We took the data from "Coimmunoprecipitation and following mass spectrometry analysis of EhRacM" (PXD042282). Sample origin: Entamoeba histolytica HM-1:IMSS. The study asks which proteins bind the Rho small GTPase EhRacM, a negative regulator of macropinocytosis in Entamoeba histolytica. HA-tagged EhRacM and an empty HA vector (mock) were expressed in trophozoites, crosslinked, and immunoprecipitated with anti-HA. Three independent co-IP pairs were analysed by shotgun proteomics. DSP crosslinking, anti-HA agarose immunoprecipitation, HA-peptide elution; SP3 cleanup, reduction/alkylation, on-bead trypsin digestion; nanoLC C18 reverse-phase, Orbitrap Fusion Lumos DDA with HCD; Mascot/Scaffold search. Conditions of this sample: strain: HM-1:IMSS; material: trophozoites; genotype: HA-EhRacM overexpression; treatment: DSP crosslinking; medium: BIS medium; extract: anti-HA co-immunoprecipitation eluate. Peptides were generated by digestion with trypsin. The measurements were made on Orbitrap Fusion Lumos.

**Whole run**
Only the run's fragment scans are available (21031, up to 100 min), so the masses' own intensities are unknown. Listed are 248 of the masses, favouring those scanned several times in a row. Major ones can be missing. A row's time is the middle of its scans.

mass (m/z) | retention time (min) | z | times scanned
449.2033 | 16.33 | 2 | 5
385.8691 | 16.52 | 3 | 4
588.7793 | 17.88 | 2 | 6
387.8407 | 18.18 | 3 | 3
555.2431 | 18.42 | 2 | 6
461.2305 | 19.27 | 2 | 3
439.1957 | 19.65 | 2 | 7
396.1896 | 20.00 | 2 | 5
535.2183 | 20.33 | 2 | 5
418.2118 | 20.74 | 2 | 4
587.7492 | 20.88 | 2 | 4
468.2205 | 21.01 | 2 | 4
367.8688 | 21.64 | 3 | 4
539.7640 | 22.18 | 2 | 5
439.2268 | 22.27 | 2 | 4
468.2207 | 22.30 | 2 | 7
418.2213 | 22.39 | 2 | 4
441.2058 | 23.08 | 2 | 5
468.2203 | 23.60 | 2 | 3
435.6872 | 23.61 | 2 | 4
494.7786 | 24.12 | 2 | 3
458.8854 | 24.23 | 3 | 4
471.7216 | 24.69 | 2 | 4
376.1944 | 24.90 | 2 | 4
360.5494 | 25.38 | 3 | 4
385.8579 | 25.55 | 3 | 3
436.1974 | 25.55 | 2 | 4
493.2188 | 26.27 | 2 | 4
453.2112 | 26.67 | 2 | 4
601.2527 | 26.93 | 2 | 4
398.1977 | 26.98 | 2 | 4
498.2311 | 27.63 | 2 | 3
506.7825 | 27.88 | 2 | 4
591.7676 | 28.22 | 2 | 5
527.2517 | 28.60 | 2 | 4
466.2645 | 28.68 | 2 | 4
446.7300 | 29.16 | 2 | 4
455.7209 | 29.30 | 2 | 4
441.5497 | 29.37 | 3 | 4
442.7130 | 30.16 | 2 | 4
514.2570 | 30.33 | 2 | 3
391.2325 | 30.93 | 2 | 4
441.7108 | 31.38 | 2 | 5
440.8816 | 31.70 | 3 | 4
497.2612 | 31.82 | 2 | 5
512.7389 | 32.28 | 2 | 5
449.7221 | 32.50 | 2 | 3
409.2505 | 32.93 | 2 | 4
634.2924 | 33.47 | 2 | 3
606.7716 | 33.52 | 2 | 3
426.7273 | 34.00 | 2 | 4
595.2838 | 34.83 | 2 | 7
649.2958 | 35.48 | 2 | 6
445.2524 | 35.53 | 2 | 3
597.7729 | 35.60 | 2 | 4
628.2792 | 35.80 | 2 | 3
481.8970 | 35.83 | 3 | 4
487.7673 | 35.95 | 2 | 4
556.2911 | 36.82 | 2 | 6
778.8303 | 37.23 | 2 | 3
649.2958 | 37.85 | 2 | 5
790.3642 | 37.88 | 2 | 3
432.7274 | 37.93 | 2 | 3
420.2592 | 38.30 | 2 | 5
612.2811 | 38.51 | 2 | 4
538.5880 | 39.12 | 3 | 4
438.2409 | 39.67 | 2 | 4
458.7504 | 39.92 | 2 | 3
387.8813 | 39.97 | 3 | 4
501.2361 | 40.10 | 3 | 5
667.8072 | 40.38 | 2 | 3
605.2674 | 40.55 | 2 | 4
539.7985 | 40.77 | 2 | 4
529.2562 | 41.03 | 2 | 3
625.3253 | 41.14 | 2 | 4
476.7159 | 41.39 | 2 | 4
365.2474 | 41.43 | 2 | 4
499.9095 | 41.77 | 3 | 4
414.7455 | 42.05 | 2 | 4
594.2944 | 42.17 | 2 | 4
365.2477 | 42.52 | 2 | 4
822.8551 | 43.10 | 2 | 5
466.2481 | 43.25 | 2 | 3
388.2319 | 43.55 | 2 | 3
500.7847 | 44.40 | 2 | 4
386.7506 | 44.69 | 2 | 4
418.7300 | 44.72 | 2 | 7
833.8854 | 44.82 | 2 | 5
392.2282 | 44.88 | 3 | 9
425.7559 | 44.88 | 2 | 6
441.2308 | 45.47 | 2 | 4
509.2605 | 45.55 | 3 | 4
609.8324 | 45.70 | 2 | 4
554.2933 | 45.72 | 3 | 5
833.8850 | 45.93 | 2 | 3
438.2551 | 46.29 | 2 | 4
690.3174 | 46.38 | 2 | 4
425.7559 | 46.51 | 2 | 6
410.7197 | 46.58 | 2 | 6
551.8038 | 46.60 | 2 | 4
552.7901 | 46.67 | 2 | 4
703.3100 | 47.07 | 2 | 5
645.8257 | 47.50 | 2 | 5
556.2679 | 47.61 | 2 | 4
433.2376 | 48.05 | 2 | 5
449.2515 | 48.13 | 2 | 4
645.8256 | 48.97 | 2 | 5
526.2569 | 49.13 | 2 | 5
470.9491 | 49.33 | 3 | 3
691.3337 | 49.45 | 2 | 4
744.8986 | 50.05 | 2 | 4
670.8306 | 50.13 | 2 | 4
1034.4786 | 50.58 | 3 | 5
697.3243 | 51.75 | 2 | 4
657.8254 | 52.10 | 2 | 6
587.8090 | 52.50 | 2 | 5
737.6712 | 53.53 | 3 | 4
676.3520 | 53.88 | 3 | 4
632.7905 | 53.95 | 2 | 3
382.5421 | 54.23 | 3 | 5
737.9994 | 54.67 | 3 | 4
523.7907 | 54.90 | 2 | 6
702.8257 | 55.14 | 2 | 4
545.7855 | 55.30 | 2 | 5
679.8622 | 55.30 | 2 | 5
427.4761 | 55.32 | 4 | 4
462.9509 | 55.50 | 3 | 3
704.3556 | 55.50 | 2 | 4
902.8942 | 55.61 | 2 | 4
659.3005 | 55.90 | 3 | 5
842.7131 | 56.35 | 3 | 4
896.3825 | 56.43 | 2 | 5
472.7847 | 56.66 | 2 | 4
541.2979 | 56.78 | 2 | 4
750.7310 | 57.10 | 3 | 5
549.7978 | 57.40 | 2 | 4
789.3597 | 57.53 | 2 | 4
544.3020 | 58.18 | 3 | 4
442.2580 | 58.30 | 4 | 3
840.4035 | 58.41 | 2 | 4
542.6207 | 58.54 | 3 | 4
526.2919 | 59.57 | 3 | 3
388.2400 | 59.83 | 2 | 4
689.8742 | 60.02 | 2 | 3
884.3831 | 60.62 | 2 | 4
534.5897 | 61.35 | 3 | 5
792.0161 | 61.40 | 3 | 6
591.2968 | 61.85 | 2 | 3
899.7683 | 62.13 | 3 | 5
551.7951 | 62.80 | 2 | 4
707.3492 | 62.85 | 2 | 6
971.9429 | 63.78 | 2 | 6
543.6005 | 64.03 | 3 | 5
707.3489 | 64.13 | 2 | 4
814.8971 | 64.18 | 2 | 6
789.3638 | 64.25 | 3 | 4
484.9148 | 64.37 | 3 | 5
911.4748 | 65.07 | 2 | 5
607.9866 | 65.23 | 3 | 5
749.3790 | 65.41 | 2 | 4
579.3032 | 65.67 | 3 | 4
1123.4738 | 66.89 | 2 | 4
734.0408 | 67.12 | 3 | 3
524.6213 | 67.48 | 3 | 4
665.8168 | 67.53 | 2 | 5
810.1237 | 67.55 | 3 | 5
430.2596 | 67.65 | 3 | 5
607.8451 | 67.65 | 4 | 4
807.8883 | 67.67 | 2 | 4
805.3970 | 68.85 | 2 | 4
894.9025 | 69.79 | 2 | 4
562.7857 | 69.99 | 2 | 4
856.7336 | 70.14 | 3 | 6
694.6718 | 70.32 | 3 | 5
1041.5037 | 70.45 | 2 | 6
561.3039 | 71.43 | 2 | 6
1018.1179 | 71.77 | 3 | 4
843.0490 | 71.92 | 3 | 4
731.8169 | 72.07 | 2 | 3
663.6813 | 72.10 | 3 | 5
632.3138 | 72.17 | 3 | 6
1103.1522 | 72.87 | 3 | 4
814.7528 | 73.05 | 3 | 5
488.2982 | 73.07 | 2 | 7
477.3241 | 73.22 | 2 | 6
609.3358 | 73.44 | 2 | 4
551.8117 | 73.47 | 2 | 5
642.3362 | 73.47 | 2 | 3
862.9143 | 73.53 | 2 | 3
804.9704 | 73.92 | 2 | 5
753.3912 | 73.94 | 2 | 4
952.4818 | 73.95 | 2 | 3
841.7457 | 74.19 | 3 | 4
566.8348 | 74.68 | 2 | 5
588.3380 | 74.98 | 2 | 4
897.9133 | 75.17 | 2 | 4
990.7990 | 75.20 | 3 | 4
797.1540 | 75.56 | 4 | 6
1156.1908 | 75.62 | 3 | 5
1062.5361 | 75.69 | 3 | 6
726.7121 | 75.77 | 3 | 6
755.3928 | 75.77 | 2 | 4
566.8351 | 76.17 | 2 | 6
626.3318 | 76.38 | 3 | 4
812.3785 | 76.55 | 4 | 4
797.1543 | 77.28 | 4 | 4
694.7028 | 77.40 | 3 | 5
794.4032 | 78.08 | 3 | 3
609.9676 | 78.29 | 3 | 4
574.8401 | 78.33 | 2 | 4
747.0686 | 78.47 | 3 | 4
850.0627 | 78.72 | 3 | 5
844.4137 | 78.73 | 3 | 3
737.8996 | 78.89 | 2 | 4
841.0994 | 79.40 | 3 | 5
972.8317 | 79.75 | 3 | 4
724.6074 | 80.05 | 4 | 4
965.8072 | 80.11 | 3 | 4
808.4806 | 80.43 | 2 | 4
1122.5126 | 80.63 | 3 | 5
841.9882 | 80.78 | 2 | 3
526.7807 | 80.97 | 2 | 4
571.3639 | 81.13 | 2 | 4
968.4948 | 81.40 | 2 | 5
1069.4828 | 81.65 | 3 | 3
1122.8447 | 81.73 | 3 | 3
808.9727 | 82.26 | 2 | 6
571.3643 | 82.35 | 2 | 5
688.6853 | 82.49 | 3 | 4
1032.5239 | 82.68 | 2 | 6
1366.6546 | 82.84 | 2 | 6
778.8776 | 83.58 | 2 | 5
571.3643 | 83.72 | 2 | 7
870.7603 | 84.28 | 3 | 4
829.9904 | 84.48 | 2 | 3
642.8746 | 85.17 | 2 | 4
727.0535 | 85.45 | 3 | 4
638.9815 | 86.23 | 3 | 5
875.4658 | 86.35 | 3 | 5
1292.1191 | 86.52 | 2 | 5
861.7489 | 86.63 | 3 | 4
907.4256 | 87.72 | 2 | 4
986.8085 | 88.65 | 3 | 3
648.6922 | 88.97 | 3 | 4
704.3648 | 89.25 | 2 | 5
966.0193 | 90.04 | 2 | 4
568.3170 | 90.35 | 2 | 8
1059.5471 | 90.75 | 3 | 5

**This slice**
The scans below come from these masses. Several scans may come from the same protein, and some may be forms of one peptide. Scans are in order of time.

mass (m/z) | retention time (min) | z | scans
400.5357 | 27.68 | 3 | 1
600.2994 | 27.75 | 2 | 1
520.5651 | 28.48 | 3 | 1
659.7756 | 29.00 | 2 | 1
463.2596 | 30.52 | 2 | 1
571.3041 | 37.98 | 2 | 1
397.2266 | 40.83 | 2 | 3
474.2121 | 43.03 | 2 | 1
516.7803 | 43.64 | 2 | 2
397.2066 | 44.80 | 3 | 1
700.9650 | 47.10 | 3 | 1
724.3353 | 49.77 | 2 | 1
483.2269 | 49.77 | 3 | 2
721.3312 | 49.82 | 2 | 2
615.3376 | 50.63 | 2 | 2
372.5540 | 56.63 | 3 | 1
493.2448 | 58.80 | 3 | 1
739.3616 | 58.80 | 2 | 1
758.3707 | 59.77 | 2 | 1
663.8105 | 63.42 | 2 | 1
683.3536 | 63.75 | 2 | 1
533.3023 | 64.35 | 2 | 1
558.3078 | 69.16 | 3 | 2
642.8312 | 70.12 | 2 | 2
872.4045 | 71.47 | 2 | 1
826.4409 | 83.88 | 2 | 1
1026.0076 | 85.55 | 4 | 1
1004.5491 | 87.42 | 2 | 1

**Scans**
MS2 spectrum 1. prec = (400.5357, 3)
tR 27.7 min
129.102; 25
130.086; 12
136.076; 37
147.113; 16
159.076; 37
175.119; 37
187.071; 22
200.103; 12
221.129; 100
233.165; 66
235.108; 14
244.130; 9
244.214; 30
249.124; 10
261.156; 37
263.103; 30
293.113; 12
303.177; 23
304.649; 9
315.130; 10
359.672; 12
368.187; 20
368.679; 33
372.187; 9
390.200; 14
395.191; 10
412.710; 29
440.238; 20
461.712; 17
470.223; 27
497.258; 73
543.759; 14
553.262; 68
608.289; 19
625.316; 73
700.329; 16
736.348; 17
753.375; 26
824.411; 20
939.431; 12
Ions assigned: 159.076 (DA-CO internal); 175.119 (y1); 187.071 (DA internal); 200.103 (AQ internal); 233.165 (a2); 235.108 (FD-CO internal); 263.103 (FD internal); 303.177 (y2); 304.649 (y5-NH3++); 315.130 (DAQ internal); 368.679 (y6-NH3++); 412.710 (y7++); 440.238 (y3); 461.712 (y8-NH3++); 470.223 (y8++); 497.258 (y4); 543.759 (y9++); 608.289 (y5-NH3); 625.316 (y5); 736.348 (y6-NH3); 753.375 (y6); 824.411 (y7); 939.431 (y8)
Sequence: LFDAQQGHQR 99%

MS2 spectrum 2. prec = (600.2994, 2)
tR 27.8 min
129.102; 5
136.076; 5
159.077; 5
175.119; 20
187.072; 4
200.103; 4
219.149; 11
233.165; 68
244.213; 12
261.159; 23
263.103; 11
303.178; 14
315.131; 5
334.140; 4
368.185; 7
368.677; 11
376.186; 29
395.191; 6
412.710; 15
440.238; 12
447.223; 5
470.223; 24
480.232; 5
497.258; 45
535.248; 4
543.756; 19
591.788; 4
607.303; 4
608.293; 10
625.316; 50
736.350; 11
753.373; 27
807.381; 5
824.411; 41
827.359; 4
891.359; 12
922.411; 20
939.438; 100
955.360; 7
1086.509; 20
The same neutral mass as scan 1, in a different charge state and at about the same time. Recurring here: scan 1's y4, y5, y6, y7, y7++, y8, y8++ and y9++.
Ions assigned: 159.077 (DA-CO internal); 175.119 (y1); 187.072 (DA internal); 200.103 (AQ internal); 233.165 (a2); 261.159 (b2); 263.103 (FD internal); 303.178 (y2); 315.131 (DAQ internal); 334.140 (FDA internal); 368.677 (y6-NH3++); 376.186 (b3); 412.710 (y7++); 440.238 (y3); 447.223 (b4); 470.223 (y8++); 480.232 (y4-NH3); 497.258 (y4); 535.248 (y9-NH3++); 543.756 (y9++); 591.788 (prec-NH3++); 608.293 (y5-NH3); 625.316 (y5); 736.350 (y6-NH3); 753.373 (y6); 807.381 (y7-NH3); 824.411 (y7); 922.411 (y8-NH3); 939.438 (y8); 1086.509 (y9)
Sequence: LFDAQQGHQR 99%

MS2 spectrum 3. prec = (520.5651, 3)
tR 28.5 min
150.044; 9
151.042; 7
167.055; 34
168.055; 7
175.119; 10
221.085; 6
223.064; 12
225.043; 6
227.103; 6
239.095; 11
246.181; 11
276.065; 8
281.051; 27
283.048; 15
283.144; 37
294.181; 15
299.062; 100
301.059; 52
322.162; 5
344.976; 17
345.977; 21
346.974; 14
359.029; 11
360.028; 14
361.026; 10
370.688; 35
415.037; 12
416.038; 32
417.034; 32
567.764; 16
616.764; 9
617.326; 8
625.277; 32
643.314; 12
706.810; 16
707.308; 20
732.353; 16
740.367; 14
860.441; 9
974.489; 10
Ions assigned: 246.181 (y2); 283.144 (a2); 567.764 (y9++); 616.764 (y10-NH3++); 617.326 (y5); 625.277 (y10++); 706.810 (y11++); 707.308 (y11++ isotope); 732.353 (y6); 860.441 (y7); 974.489 (y8)
Sequence: FYDC[Carbamidomethyl]NKDNEQVK 99%

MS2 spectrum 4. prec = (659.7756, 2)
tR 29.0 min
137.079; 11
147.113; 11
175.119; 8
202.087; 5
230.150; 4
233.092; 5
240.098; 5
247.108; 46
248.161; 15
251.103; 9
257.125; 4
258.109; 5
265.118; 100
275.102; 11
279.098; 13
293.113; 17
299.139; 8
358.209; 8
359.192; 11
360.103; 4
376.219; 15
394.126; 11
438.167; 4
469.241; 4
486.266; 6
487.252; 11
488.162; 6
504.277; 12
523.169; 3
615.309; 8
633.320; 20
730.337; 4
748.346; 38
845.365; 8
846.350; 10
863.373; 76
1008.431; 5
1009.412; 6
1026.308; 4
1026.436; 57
Ions assigned: 147.113 (y1); 230.150 (y2-H2O); 240.098 (EQ-H2O internal); 248.161 (y2); 251.103 (YD-CO internal); 257.125 (QQ internal); 258.109 (EQ internal); 265.118 (a2); 275.102 (b2-H2O); 279.098 (YD internal); 293.113 (b2); 358.209 (y3-H2O); 359.192 (y3-NH3); 360.103 (DDE internal); 376.219 (y3); 394.126 (YDD internal); 438.167 (b3-H2O); 486.266 (y4-H2O); 487.252 (y4-NH3); 488.162 (DDEQ internal); 504.277 (y4); 523.169 (YDDE internal); 615.309 (y5-H2O); 633.320 (y5); 730.337 (y6-H2O); 748.346 (y6); 845.365 (y7-H2O); 846.350 (y7-NH3); 863.373 (y7); 1008.431 (y8-H2O); 1009.412 (y8-NH3); 1026.436 (y8)
Sequence: EYYDDEQQTK 99%

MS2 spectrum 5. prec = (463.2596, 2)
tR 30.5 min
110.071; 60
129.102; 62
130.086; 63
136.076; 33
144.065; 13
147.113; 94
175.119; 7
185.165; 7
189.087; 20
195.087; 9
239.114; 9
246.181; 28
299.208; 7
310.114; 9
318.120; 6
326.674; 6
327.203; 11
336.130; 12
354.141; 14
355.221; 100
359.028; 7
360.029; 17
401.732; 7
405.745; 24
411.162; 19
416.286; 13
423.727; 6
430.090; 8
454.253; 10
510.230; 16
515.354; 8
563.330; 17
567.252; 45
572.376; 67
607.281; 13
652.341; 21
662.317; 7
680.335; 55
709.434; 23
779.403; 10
Ions assigned: 110.071 (H immonium); 129.102 (y1-H2O); 130.086 (y1-NH3); 147.113 (y1); 189.087 (a2); 195.087 (HG internal); 239.114 (TH internal); 246.181 (y2); 327.203 (GVGL internal); 336.130 (b3-H2O); 354.141 (b3); 355.221 (y7++); 405.745 (y8++); 411.162 (b4); 416.286 (y4); 454.253 (prec-H2O++); 510.230 (b5); 515.354 (y5); 567.252 (b6); 572.376 (y6); 652.341 (a7); 680.335 (b7); 709.434 (y7); 779.403 (b8)
Sequence: DTHGVGLVK 99%

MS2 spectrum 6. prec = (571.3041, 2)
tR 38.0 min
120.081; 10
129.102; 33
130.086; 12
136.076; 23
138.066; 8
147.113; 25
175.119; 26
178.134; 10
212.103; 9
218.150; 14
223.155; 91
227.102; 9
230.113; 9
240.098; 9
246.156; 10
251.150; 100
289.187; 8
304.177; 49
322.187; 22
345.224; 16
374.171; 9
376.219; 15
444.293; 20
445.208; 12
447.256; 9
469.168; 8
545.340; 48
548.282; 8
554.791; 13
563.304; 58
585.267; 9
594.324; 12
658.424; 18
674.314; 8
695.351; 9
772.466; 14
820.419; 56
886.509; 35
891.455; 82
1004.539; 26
Ions assigned: 120.081 (F immonium); 129.102 (y1-H2O); 130.086 (y1-NH3); 147.113 (y1); 212.103 (ASA-H2O internal); 218.150 (y2); 223.155 (a2); 227.102 (PE internal); 230.113 (ASA internal); 251.150 (b2); 289.187 (y3); 304.177 (b3-H2O); 322.187 (b3); 374.171 (PEF internal); 376.219 (y4); 445.208 (APEF internal); 447.256 (y5); 548.282 (b5); 594.324 (y6); 695.351 (b6); 820.419 (y8); 891.455 (y9); 1004.539 (y10)
Sequence: HLAPEFASAAK 99%

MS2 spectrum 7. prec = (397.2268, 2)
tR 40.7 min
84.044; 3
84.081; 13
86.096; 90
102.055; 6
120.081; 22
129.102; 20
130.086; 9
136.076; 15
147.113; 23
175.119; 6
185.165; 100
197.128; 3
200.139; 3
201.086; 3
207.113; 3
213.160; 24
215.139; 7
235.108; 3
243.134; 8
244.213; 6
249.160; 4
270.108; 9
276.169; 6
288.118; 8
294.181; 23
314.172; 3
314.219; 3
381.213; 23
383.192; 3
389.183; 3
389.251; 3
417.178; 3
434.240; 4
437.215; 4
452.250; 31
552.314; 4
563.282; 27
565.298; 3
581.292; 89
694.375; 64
Ions assigned: 84.044 (E-H2O immonium); 84.081 (K-NH3 immonium); 86.096 (L/I immonium); 102.055 (E immonium); 120.081 (F immonium); 129.102 (y1-H2O); 130.086 (y1-NH3); 147.113 (y1); 185.165 (a2); 201.086 (EA internal); 207.113 (SF-CO internal); 213.160 (b2); 215.139 (LE-CO internal); 235.108 (SF internal); 243.134 (LE internal); 270.108 (EAS-H2O internal); 276.169 (y2-H2O); 288.118 (EAS internal); 294.181 (y2); 314.172 (LEA internal); 381.213 (y3); 434.240 (y4-H2O); 452.250 (y4); 563.282 (y5-H2O); 581.292 (y5); 694.375 (y6)
Sequence: VLEASFK 99%

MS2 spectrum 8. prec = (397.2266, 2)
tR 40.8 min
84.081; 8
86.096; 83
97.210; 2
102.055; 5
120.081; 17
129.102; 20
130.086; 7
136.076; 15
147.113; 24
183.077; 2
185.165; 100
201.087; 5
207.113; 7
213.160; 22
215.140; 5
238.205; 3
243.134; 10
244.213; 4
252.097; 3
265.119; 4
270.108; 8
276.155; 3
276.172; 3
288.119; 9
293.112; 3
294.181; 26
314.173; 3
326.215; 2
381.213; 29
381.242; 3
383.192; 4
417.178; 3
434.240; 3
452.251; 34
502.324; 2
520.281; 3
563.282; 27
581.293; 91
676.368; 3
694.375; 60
Same precursor as scan 7 and at about the same time. Shared peaks include scan 7's b2, y1, y2, y3, y4, y5 and y6.
Ions assigned: 84.081 (K-NH3 immonium); 86.096 (L/I immonium); 102.055 (E immonium); 120.081 (F immonium); 129.102 (y1-H2O); 130.086 (y1-NH3); 147.113 (y1); 183.077 (EA-H2O internal); 185.165 (a2); 201.087 (EA internal); 213.160 (b2); 215.140 (LE-CO internal); 243.134 (LE internal); 270.108 (EAS-H2O internal); 276.172 (y2-H2O); 288.119 (EAS internal); 294.181 (y2); 314.173 (LEA internal); 381.213 (y3); 434.240 (y4-H2O); 452.251 (y4); 563.282 (y5-H2O); 581.293 (y5); 676.368 (y6-H2O); 694.375 (y6)
Sequence: VLEASFK 99%

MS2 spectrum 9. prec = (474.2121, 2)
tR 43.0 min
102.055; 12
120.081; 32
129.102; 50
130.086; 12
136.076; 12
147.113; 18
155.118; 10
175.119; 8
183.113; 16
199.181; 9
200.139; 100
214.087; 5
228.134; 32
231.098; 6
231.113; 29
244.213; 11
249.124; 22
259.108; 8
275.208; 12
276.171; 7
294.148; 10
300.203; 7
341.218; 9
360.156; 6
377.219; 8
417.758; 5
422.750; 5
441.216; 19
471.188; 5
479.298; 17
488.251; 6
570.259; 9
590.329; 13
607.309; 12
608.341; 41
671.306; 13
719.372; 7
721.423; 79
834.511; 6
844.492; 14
Ions assigned: 102.055 (a1); 120.081 (F immonium); 129.102 (y1-H2O); 130.086 (y1-NH3); 147.113 (y1); 249.124 (a2); 259.108 (b2-H2O); 294.148 (y2); 360.156 (b3-H2O); 377.219 (y3-CH4SO); 441.216 (y3); 570.259 (y4); 607.309 (y5-CH4SO); 671.306 (y5)
Sequence: EFTEFM[Oxidation]K 99%
Probably co-isolated: NLIEGFKK/2 at m/z 474.78, with 228.134 (b2); 275.208 (y2); 341.218 (b3); 479.298 (y4); 608.341 (y5); 721.423 (y6); 834.511 (y7)

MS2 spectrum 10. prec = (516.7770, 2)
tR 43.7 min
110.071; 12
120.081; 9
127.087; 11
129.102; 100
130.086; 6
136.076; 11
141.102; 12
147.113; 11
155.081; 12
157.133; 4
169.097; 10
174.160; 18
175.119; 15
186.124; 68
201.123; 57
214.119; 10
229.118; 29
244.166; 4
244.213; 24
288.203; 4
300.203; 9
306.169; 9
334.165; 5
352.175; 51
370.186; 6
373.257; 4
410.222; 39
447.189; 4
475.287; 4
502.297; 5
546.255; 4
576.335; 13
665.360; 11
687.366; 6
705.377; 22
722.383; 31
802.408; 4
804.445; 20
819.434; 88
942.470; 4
Ions assigned: 136.076 (Y immonium); 175.119 (y1); 186.124 (a2); 214.119 (b2); 373.257 (y3); 410.222 (y7++); 447.189 (PGYE internal); 502.297 (y4); 546.255 (PGYEV internal); 665.360 (y5); 722.383 (y6); 802.408 (y7-NH3); 819.434 (y7)
Sequence: NVPGYEVVR 99%
Probably co-isolated: DLVETTNIK/2 at m/z 516.78, with 147.113 (y1); 229.118 (b2); 475.287 (y4); 576.335 (y5); 705.377 (y6); 804.445 (y7)

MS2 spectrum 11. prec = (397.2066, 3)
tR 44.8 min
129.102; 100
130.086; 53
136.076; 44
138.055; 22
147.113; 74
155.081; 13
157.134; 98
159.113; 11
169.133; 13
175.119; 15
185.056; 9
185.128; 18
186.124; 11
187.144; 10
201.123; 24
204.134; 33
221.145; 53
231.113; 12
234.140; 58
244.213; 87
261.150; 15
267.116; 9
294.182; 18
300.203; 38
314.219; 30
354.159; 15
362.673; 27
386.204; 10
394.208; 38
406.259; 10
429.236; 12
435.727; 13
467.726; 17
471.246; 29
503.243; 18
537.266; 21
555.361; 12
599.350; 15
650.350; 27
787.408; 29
Ions assigned: 129.102 (y1-H2O); 130.086 (y1-NH3); 147.113 (y1); 157.134 (a2); 185.128 (b2); 294.182 (y2); 394.208 (y7++); 435.727 (y8-CH4SO++); 467.726 (y8++); 471.246 (y9-CH4SO++); 503.243 (y9++); 537.266 (y5); 650.350 (y6); 787.408 (y7)
Sequence: ALAM[Oxidation]HLN[Deamidated]GAFK 95%

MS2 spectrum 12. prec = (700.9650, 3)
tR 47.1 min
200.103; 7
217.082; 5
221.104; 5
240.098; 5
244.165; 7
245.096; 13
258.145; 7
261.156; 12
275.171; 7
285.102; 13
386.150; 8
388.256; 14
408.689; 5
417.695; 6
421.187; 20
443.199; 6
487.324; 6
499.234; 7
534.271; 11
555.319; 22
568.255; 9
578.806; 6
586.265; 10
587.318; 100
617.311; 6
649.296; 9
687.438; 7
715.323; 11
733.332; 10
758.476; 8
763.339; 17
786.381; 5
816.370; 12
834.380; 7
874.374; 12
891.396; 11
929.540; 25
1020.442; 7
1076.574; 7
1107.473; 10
Ions assigned: 217.082 (SE internal); 221.104 (b2-CH4SO); 261.156 (y2); 285.102 (b2); 386.150 (b3); 408.689 (b7-H2O++); 417.695 (b7++); 421.187 (y3); 499.234 (b4); 534.271 (y4); 568.255 (b5-H2O); 586.265 (b5); 649.296 (y5); 715.323 (b6-H2O); 733.332 (b6); 763.339 (y6); 816.370 (b7-H2O); 834.380 (b7); 874.374 (y7-NH3); 891.396 (y7); 1020.442 (y8); 1107.473 (y9)
Sequence: M[Oxidation]HTLSFTC[Carbamidomethyl]SEQNDLC[Carbamidomethyl]NK 99%

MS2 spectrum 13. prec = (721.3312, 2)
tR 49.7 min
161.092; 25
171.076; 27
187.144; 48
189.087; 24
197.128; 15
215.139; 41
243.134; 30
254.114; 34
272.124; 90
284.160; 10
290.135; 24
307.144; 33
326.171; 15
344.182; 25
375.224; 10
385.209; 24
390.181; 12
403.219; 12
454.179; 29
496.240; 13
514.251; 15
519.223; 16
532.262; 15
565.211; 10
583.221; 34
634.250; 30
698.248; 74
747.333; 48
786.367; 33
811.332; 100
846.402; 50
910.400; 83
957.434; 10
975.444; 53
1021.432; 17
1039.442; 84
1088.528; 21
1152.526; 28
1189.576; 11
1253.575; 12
Ions assigned: 161.092 (a2); 171.076 (b2-H2O); 187.144 (TL-CO internal); 189.087 (b2); 197.128 (TL-H2O internal); 215.139 (TL internal); 243.134 (LE internal); 272.124 (b3-H2O); 290.135 (b3); 307.144 (y2); 326.171 (TLE-H2O internal); 344.182 (TLE internal); 375.224 (a4); 385.209 (b4-H2O); 390.181 (y3-CH4SO); 403.219 (b4); 454.179 (y3); 514.251 (b5-H2O); 519.223 (y4-CH4SO); 532.262 (b5); 565.211 (y4-H2O); 583.221 (y4); 634.250 (y5-CH4SO); 698.248 (y5); 747.333 (y6-CH4SO); 811.332 (y6); 846.402 (y7-CH4SO); 910.400 (y7); 975.444 (y8-CH4SO); 1021.432 (y8-H2O); 1039.442 (y8); 1088.528 (y9-CH4SO); 1152.526 (y9); 1189.576 (y10-CH4SO); 1253.575 (y10)
Sequence: TSTLEVIDEM[Oxidation]C[Carbamidomethyl]K 99%

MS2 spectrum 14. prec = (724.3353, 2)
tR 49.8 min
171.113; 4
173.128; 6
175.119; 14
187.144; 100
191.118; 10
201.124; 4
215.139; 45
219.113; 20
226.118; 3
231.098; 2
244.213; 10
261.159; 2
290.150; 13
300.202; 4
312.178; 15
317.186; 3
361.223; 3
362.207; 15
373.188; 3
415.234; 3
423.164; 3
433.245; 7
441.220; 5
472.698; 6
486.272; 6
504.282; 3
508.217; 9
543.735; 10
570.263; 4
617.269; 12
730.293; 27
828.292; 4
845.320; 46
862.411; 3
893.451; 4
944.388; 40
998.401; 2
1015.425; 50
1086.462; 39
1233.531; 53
Ions assigned: 171.113 (AV internal); 175.119 (y1); 187.144 (a2); 191.118 (FA-CO internal); 215.139 (b2); 219.113 (FA internal); 261.159 (IF internal); 290.150 (FAA internal); 312.178 (y2); 362.207 (b3); 415.234 (b4-H2O); 423.164 (y6++); 433.245 (b4); 441.220 (y3); 472.698 (y7++); 486.272 (b5-H2O); 504.282 (b5); 508.217 (y8++); 543.735 (y9++); 570.263 (y4); 617.269 (y10++); 730.293 (y5); 828.292 (y6-NH3); 845.320 (y6); 944.388 (y7); 998.401 (y8-NH3); 1015.425 (y8); 1086.462 (y9); 1233.531 (y10)
Sequence: TIFAAVDC[Carbamidomethyl]EEHR 99%

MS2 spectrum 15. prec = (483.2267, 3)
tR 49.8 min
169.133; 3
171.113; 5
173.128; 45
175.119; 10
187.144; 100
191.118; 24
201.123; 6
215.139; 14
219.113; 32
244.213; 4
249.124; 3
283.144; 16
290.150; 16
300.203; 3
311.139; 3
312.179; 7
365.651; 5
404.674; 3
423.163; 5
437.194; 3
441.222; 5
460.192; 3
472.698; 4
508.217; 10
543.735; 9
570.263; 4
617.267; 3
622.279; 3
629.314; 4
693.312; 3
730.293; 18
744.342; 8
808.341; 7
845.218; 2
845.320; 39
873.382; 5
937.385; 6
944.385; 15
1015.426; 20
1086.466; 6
The same neutral mass as scan 14, in a different charge state and at about the same time. Recurring here: scan 14's y6++, y7, y7++, y8, y8++, y9, y9++ and y10++.
Ions assigned: 171.113 (AV internal); 175.119 (y1); 187.144 (a2); 191.118 (FA-CO internal); 215.139 (b2); 219.113 (FA internal); 290.150 (FAA internal); 312.179 (y2); 365.651 (y5++); 423.163 (y6++); 441.222 (y3); 472.698 (y7++); 508.217 (y8++); 543.735 (y9++); 570.263 (y4); 617.267 (y10++); 730.293 (y5); 845.320 (y6); 944.385 (y7); 1015.426 (y8); 1086.466 (y9)
Sequence: TIFAAVDC[Carbamidomethyl]EEHR 99%

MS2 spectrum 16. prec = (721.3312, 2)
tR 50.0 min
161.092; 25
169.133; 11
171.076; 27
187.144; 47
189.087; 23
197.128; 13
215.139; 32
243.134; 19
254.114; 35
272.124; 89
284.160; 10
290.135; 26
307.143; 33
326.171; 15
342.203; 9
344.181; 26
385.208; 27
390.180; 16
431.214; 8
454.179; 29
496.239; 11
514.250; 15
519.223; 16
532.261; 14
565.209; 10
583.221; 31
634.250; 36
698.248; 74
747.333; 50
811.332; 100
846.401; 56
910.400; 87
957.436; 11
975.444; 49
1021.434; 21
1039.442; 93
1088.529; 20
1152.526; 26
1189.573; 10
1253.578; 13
The same precursor as scan 13 and at about the same time. Recurring here: that scan's y3, y4, y5, y6, y7, y8, y9 and y10.
Ions assigned: 161.092 (a2); 171.076 (b2-H2O); 187.144 (TL-CO internal); 189.087 (b2); 197.128 (TL-H2O internal); 215.139 (TL internal); 243.134 (LE internal); 272.124 (b3-H2O); 290.135 (b3); 307.143 (y2); 326.171 (TLE-H2O internal); 342.203 (LEV internal); 344.181 (TLE internal); 385.208 (b4-H2O); 390.180 (y3-CH4SO); 431.214 (STLE internal); 454.179 (y3); 514.250 (b5-H2O); 519.223 (y4-CH4SO); 532.261 (b5); 565.209 (y4-H2O); 583.221 (y4); 634.250 (y5-CH4SO); 698.248 (y5); 747.333 (y6-CH4SO); 811.332 (y6); 846.401 (y7-CH4SO); 910.400 (y7); 975.444 (y8-CH4SO); 1021.434 (y8-H2O); 1039.442 (y8); 1088.529 (y9-CH4SO); 1152.526 (y9); 1189.573 (y10-CH4SO); 1253.578 (y10)
Sequence: TSTLEVIDEM[Oxidation]C[Carbamidomethyl]K 99%

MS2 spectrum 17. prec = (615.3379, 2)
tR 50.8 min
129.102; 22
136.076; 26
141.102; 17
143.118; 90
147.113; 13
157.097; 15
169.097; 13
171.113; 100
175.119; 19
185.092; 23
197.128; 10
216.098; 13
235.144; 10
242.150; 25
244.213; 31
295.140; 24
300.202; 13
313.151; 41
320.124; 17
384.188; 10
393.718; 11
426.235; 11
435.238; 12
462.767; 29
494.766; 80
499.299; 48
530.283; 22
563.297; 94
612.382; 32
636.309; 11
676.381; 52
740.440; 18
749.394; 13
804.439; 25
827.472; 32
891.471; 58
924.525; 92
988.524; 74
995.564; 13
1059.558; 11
Ions assigned: 141.102 (AP-CO internal); 143.118 (a2); 157.097 (PS-CO internal); 169.097 (AP internal); 171.113 (b2); 175.119 (y1); 185.092 (PS internal); 216.098 (SQ internal); 242.150 (b3); 295.140 (PSQ-H2O internal); 313.151 (PSQ internal); 384.188 (APSQ internal); 426.235 (b5); 435.238 (y3); 462.767 (y9-CH4SO++); 494.766 (y9++); 499.299 (y5-CH4SO); 530.283 (y10++); 563.297 (y5); 612.382 (y6-CH4SO); 676.381 (y6); 740.440 (y7-CH4SO); 804.439 (y7); 827.472 (y8-CH4SO); 891.471 (y8); 924.525 (y9-CH4SO); 988.524 (y9); 995.564 (y10-CH4SO); 1059.558 (y10)
Sequence: GIAPSQIGAIM[Oxidation]R 99%

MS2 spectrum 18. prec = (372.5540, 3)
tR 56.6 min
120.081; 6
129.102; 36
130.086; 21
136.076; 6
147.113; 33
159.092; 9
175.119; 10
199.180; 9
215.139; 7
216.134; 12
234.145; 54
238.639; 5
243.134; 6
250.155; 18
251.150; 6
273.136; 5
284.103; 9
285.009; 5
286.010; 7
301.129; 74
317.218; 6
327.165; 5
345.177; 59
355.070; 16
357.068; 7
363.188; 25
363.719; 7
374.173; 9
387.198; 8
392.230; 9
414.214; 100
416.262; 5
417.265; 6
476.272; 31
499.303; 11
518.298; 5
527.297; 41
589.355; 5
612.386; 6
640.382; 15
Ions assigned: 129.102 (y1-H2O); 130.086 (y1-NH3); 136.076 (Y immonium); 147.113 (y1); 215.139 (IE-CO internal); 216.134 (y2-H2O); 234.145 (y2); 238.639 (y4++); 243.134 (IE internal); 251.150 (HL internal); 273.136 (a2); 301.129 (b2); 345.177 (y3-H2O); 363.188 (y3); 414.214 (b3); 476.272 (y4); 499.303 (a4); 527.297 (b4); 589.355 (y5); 612.386 (a5); 640.382 (b5)
Sequence: YHLILIESK 99%

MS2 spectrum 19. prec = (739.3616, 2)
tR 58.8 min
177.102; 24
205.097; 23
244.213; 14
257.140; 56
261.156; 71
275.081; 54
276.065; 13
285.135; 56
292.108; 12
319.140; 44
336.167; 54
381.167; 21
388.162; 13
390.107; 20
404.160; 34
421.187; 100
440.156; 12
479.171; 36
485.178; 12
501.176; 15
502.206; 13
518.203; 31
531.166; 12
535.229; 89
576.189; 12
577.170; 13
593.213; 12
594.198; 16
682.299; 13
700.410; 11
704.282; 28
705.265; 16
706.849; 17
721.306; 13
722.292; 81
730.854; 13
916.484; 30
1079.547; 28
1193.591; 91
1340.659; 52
Ions assigned: 257.140 (a2); 285.135 (b2); 381.167 (b3-H2O); 700.410 (y6); 730.854 (prec-NH3++); 916.484 (y8); 1079.547 (y9); 1193.591 (y10); 1340.659 (y11)
Sequence: HFNYSELLNQGR 90%

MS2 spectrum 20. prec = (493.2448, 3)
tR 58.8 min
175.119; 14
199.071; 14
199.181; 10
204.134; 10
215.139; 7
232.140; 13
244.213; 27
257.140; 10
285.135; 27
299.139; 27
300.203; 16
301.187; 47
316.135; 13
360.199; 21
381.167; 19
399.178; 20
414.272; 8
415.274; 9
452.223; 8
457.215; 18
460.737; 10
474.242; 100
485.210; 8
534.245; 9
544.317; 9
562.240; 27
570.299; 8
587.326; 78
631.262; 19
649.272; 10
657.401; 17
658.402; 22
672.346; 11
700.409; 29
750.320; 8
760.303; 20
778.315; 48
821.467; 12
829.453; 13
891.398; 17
Ions assigned: 175.119 (y1); 232.140 (y2); 257.140 (a2); 285.135 (b2); 316.135 (b5-H2O++); 360.199 (y3); 381.167 (b3-H2O); 399.178 (b3); 457.215 (y4-NH3); 474.242 (y4); 534.245 (a4); 562.240 (b4); 570.299 (y5-NH3); 587.326 (y5); 631.262 (b5-H2O); 649.272 (b5); 700.409 (y6); 750.320 (a6); 760.303 (b6-H2O); 778.315 (b6); 829.453 (y7); 891.398 (b7)
Sequence: HFNYSELLNQGR 99%

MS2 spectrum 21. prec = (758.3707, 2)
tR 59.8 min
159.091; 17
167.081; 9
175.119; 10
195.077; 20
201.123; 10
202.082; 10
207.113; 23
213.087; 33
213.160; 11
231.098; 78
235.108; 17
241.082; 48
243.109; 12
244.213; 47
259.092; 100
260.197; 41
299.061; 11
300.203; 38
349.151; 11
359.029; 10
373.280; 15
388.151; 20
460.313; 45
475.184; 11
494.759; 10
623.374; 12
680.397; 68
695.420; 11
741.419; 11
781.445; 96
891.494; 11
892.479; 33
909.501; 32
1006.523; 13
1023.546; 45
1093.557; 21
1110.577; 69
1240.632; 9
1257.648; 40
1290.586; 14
Ions assigned: 201.123 (SL internal); 202.082 (SN internal); 207.113 (FS-CO internal); 231.098 (a2); 235.108 (FS internal); 241.082 (b2-H2O); 243.109 (NQ internal); 259.092 (b2); 260.197 (y2); 349.151 (FSN internal); 373.280 (y3); 388.151 (b3-H2O); 460.313 (y4); 475.184 (b4-H2O); 623.374 (y5); 680.397 (y6); 781.445 (y7); 891.494 (y8-H2O); 892.479 (y8-NH3); 909.501 (y8); 1006.523 (y9-NH3); 1023.546 (y9); 1093.557 (y10-NH3); 1110.577 (y10); 1257.648 (y11)
Sequence: EEFSNQTGYSLLK 99%

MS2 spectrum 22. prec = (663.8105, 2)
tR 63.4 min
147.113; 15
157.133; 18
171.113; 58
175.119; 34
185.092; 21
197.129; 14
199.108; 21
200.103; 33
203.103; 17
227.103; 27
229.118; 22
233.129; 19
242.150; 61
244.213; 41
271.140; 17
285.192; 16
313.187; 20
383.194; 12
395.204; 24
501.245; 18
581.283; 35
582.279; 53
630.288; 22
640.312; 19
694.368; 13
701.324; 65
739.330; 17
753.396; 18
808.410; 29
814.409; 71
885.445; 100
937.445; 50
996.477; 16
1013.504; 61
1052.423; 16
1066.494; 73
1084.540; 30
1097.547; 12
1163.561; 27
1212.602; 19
Ions assigned: 175.119 (y1); 233.129 (a2); 395.204 (y3); 581.283 (y4); 582.279 (y9++); 694.368 (y5); 808.410 (y6); 937.445 (y7); 1066.494 (y8)
Sequence: YPEENLWGYR 99%
Probably co-isolated: LGAAQALAEYYR/2 at m/z 663.35, with 171.113 (b2); 242.150 (b3); 313.187 (b4); 501.245 (y3); 630.288 (y4); 701.324 (y5); 814.409 (y6); 885.445 (y7); 1013.504 (y8); 1084.540 (y9); 1212.602 (y11)

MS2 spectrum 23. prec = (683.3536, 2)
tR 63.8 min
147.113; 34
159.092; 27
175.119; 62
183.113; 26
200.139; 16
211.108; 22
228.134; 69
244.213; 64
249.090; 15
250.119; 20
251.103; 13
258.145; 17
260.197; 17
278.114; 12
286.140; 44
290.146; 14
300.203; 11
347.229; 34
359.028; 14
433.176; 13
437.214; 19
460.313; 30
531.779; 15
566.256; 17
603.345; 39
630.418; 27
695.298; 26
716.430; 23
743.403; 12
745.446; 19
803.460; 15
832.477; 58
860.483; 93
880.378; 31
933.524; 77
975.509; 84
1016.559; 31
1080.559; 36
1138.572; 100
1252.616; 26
Ions assigned: 175.119 (y1); 200.139 (a2); 211.108 (b2-NH3); 228.134 (b2); 250.119 (NY-CO internal); 258.145 (GSL internal); 278.114 (NY internal); 290.146 (y2); 603.345 (y5); 716.430 (y6); 803.460 (y7); 860.483 (y8); 975.509 (y9); 1138.572 (y10); 1252.616 (y11)
Sequence: INYDGSLSIIDR 70%; or INYDGSISIIDR 30%
The sequence fits with Ile and with Leu.

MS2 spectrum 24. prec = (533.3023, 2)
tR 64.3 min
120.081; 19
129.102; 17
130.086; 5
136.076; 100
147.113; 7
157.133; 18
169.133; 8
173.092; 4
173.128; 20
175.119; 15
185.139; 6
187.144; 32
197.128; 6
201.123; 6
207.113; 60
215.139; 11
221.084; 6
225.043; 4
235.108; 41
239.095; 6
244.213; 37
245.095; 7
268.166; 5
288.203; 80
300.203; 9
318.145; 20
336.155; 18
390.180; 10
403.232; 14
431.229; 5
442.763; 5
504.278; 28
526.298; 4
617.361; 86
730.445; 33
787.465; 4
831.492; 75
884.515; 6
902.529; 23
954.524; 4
Ions assigned: 136.076 (Y immonium); 173.092 (AT internal); 175.119 (y1); 187.144 (TI-CO internal); 197.128 (TI-H2O internal); 207.113 (a2); 215.139 (TI internal); 235.108 (b2); 288.203 (y2); 318.145 (b3-H2O); 336.155 (b3); 403.232 (y3); 431.229 (b4-H2O); 442.763 (y8-H2O++); 504.278 (y4); 617.361 (y5); 730.445 (y6); 831.492 (y7); 884.515 (y8-H2O); 902.529 (y8)
Sequence: YATILTDLR 99%

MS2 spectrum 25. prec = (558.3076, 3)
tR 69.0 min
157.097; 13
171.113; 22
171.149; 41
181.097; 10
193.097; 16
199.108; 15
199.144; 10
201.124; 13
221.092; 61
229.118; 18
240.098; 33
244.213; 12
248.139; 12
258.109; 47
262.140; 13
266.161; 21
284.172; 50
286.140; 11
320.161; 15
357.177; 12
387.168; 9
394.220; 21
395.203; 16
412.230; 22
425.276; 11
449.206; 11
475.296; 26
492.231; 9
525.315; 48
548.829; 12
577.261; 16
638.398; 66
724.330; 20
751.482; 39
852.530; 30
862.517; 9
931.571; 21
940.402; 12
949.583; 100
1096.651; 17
Ions assigned: 157.097 (GV internal); 171.113 (PT-CO internal); 181.097 (PT-H2O internal); 193.097 (a2); 199.108 (PT internal); 201.124 (VE-CO internal); 221.092 (b2); 229.118 (VE internal); 240.098 (EQ-H2O internal); 258.109 (EQ internal); 266.161 (y2-H2O); 284.172 (y2); 286.140 (GVE internal); 320.161 (b3); 357.177 (VEQ internal); 394.220 (y3-H2O); 395.203 (y3-NH3); 412.230 (y3); 425.276 (PTIL internal); 449.206 (b4); 475.296 (y8++); 525.315 (y4); 548.829 (y9++); 577.261 (b5); 638.398 (y5); 724.330 (b6); 751.482 (y6); 852.530 (y7); 931.571 (y8-H2O); 949.583 (y8); 1096.651 (y9)
Sequence: YGVEQFPTILIQHK 99%

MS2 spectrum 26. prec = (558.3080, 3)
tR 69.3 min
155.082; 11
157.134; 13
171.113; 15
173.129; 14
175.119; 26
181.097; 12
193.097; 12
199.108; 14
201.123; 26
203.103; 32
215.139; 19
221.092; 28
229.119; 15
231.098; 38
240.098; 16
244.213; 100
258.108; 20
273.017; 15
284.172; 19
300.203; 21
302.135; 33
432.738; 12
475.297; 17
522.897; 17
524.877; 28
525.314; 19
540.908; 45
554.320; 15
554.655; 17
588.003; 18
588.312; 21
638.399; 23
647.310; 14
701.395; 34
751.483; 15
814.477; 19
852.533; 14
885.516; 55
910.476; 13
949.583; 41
Same precursor as scan 25 and at about the same time. The peaks in common include scan 25's b2, y2, y4, y5, y6, y7, y8 and y8++.
Ions assigned: 193.097 (a2); 221.092 (b2); 284.172 (y2); 475.297 (y8++); 525.314 (y4); 638.399 (y5); 751.483 (y6); 852.533 (y7); 949.583 (y8)
Sequence: YGVEQFPTILIQHK 99%

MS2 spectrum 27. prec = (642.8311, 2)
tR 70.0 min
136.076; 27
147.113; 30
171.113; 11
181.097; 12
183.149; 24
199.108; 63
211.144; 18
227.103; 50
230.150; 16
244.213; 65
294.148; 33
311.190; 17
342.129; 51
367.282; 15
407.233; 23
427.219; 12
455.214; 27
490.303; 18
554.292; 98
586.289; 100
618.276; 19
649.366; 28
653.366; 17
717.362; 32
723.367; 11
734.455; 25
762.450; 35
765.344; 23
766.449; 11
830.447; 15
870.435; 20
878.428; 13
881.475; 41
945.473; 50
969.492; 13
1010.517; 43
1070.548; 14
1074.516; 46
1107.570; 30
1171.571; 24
Ions assigned: 136.076 (Y immonium); 147.113 (y1); 183.149 (a2); 199.108 (PE-CO internal); 211.144 (b2); 227.103 (PE internal); 230.150 (y2-CH4SO); 294.148 (y2); 342.129 (PED internal); 407.233 (y3); 427.219 (a4); 455.214 (b4); 490.303 (y4-CH4SO); 554.292 (y9-CH4SO++); 586.289 (y9++); 618.276 (PEDLY internal); 653.366 (y5-CH4SO); 717.362 (y5); 765.344 (PEDLYF internal); 766.449 (y6-CH4SO); 830.447 (y6); 878.428 (b7); 881.475 (y7-CH4SO); 945.473 (y7); 1010.517 (y8-CH4SO); 1074.516 (y8); 1107.570 (y9-CH4SO); 1171.571 (y9)
Sequence: IPEDLYFLM[Oxidation]K 99%

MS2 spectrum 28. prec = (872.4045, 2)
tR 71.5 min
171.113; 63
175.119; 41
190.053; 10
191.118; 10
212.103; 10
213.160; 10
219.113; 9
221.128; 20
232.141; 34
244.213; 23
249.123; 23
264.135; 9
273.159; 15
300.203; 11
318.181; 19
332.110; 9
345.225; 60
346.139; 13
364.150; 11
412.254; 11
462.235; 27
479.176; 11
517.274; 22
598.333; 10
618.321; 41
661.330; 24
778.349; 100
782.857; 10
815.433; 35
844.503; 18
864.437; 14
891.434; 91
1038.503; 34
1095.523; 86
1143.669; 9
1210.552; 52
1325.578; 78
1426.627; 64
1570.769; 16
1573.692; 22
Ions assigned: 171.113 (b2); 175.119 (y1); 191.118 (AF-CO internal); 219.113 (AF internal); 221.128 (FT-CO internal); 232.141 (y2); 249.123 (FT internal); 318.181 (b3); 332.110 (TDD internal); 345.225 (y3); 346.139 (FTD-H2O internal); 364.150 (FTD internal); 479.176 (FTDD internal); 517.274 (y5); 618.321 (y6); 778.349 (y7); 891.434 (y8); 1038.503 (y9); 1095.523 (y10); 1210.552 (y11); 1325.578 (y12); 1426.627 (y13); 1573.692 (y14)
Sequence: VAFTDDGFLC[Carbamidomethyl]TGDIGR 99%

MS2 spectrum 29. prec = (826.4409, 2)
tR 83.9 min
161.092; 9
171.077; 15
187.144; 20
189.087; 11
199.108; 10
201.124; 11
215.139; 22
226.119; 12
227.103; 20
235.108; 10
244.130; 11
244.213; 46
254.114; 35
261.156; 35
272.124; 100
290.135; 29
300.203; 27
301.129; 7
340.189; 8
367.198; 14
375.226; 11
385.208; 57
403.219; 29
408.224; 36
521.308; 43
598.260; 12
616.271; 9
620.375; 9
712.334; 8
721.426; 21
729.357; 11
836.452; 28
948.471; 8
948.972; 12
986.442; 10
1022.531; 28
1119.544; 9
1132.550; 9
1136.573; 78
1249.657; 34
Ions assigned: 161.092 (a2); 171.077 (b2-H2O); 187.144 (TL-CO internal); 189.087 (b2); 201.124 (TV internal); 215.139 (TL internal); 244.130 (y2-NH3); 261.156 (y2); 272.124 (b3-H2O); 290.135 (b3); 301.129 (NW internal); 375.226 (a4); 385.208 (b4-H2O); 403.219 (b4); 408.224 (y3); 521.308 (y4); 620.375 (y5); 721.426 (y6); 836.452 (y7); 1022.531 (y8); 1119.544 (y9-NH3); 1136.573 (y9); 1249.657 (y10)
Sequence: STTLINWDTVLFNK 99%

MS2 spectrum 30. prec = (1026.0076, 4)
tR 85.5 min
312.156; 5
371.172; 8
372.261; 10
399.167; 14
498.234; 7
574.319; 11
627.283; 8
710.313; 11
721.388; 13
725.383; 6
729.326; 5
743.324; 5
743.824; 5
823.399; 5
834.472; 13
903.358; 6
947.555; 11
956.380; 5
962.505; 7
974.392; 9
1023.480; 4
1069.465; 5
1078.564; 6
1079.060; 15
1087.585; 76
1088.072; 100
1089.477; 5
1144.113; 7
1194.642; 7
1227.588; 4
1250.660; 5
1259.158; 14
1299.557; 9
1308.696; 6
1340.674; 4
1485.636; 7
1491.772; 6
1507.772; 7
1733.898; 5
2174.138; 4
Ions assigned: 372.261 (y3); 399.167 (PDW internal); 498.234 (PDWV internal); 574.319 (y5); 721.388 (y6); 725.383 (y19+++); 834.472 (y7); 947.555 (y8); 956.380 (b9-H2O); 974.392 (b9); 1023.480 (b10-CH4SO); 1069.465 (b10-H2O); 1078.564 (y19-H2O++); 1079.060 (y19-NH3++); 1144.113 (y20++); 1194.642 (y21++); 1259.158 (y22++); 1299.557 (b12); 1308.696 (y23++); 1485.636 (b13); 1491.772 (y13); 1507.772 (y26++); 1733.898 (y15); 2174.138 (y19)
Sequence: AISGTM[Oxidation]YSM[Oxidation]IPDWVETIPTELNKDENSVILFSDKPK 90%

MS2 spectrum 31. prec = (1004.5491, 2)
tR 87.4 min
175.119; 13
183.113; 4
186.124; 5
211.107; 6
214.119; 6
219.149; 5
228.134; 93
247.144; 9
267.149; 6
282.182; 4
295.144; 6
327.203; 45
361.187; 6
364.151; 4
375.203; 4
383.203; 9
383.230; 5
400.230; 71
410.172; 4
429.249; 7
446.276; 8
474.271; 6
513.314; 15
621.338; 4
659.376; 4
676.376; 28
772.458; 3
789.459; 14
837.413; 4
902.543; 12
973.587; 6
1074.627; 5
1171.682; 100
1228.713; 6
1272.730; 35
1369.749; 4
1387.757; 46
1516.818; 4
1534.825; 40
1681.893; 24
Ions assigned: 175.119 (y1); 186.124 (NV-CO internal); 211.107 (b2-NH3); 214.119 (NV internal); 219.149 (VF-CO internal); 228.134 (b2); 247.144 (VF internal); 267.149 (FF-CO internal); 295.144 (FF internal); 327.203 (b3); 361.187 (NVF internal); 364.151 (FDT internal); 383.203 (y3-NH3); 383.230 (PTAL internal); 400.230 (y3); 410.172 (FFD internal); 446.276 (a4); 474.271 (b4); 513.314 (y4); 621.338 (b5); 659.376 (PTALIY internal); 676.376 (y5); 789.459 (y6); 837.413 (b7); 902.543 (y7); 973.587 (y8); 1074.627 (y9); 1171.682 (y10); 1272.730 (y11); 1369.749 (y12-H2O); 1387.757 (y12); 1516.818 (y13-H2O); 1534.825 (y13); 1681.893 (y14)
Sequence: LNVFFDTPTALIYIPQR 99%

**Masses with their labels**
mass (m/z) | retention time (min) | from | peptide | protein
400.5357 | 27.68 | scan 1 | LFDAQQGHQR | Thioredoxin, putative (C4M067)
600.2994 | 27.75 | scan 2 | LFDAQQGHQR | Thioredoxin, putative (C4M067)
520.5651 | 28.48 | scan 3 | FYDC[Carbamidomethyl]NKDNEQVK | Thioredoxin, putative (C4M067)
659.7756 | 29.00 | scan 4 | EYYDDEQQTK | Long-chain-fatty-acid--CoA ligase, putative (C4M8C0)
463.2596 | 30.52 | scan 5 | DTHGVGLVK | 40S ribosomal protein S13, putative (A0A175JJM9)
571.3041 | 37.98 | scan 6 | HLAPEFASAAK | Thioredoxin, putative (C4M067)
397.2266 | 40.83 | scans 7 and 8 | VLEASFK | 40S ribosomal protein S13, putative (A0A175JJM9)
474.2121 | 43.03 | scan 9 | EFTEFM[Oxidation]K | Long-chain-fatty-acid--CoA ligase, putative (C4M8C0)
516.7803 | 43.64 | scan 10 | NVPGYEVVR | Long-chain-fatty-acid--CoA ligase, putative (C4M8C0)
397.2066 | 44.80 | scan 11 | ALAM[Oxidation]HLN[Deamidated]GAFK | Thioredoxin, putative (C4M067)
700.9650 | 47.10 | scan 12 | M[Oxidation]HTLSFTC[Carbamidomethyl]SEQNDLC[Carbamidomethyl]NK | Thioredoxin, putative (C4M067)
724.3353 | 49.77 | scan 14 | TIFAAVDC[Carbamidomethyl]EEHR | Thioredoxin, putative (C4M067)
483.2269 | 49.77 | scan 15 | TIFAAVDC[Carbamidomethyl]EEHR | Thioredoxin, putative (C4M067)
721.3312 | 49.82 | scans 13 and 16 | TSTLEVIDEM[Oxidation]C[Carbamidomethyl]K | 40S ribosomal protein S13, putative (A0A175JJM9)
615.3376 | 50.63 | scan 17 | GIAPSQIGAIM[Oxidation]R | 40S ribosomal protein S13, putative (A0A175JJM9)
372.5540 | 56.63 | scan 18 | YHLILIESK | 40S ribosomal protein S13, putative (A0A175JJM9)
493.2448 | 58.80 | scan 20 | HFNYSELLNQGR | Long-chain-fatty-acid--CoA ligase, putative (C4M8C0)
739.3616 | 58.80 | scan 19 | HFNYSELLNQGR | Long-chain-fatty-acid--CoA ligase, putative (C4M8C0)
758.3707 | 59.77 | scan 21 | EEFSNQTGYSLLK | Long-chain-fatty-acid--CoA ligase, putative (C4M8C0)
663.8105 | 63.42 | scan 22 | YPEENLWGYR | Long-chain-fatty-acid--CoA ligase, putative (C4M8C0)
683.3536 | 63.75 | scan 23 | INYDGSLSIIDR (I or L uncertain) | Long-chain-fatty-acid--CoA ligase, putative (C4M8C0)
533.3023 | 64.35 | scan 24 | YATILTDLR | Long-chain-fatty-acid--CoA ligase, putative (C4M8C0)
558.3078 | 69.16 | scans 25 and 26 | YGVEQFPTILIQHK | Thioredoxin, putative (C4M067)
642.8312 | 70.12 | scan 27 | IPEDLYFLM[Oxidation]K | 40S ribosomal protein S13, putative (A0A175JJM9)
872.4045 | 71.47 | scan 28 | VAFTDDGFLC[Carbamidomethyl]TGDIGR | Long-chain-fatty-acid--CoA ligase, putative (C4M8C0)
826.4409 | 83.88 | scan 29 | STTLINWDTVLFNK | Long-chain-fatty-acid--CoA ligase, putative (C4M8C0)
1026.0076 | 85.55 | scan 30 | AISGTM[Oxidation]YSM[Oxidation]IPDWVETIPTELNKDENSVILFSDKPK | Thioredoxin, putative (C4M067)
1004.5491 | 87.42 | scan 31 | LNVFFDTPTALIYIPQR | Thioredoxin, putative (C4M067)

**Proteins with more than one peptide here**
- Scans 1, 2, 3, 6, 11, 12, 14, 15, 25, 26, 30 and 31: 9 peptides of Thioredoxin, putative (EHI_021560, C4M067). These scans cover residues 55-65, 71-82, 98-107, 121-156, 163-185, 187-200 and 289-322 of its 379 residues.
- Scans 4, 9, 10, 19, 20, 21, 22, 23, 24, 28 and 29: 10 peptides of Long-chain-fatty-acid--CoA ligase, putative (EHI_188590, C4M8C0). These scans cover residues 35-47, 53-62, 187-198, 349-362, 465-502, 554-560, 597-605 and 636-644 of its 648 residues.
- Scans 5, 7, 8, 13, 16, 17, 18 and 27: 6 peptides of 40S ribosomal protein S13, putative (EHI_035460, A0A175JJM9). These scans cover residues 28-39, 44-64, 84-93, 113-121 and 134-140 of its 151 residues.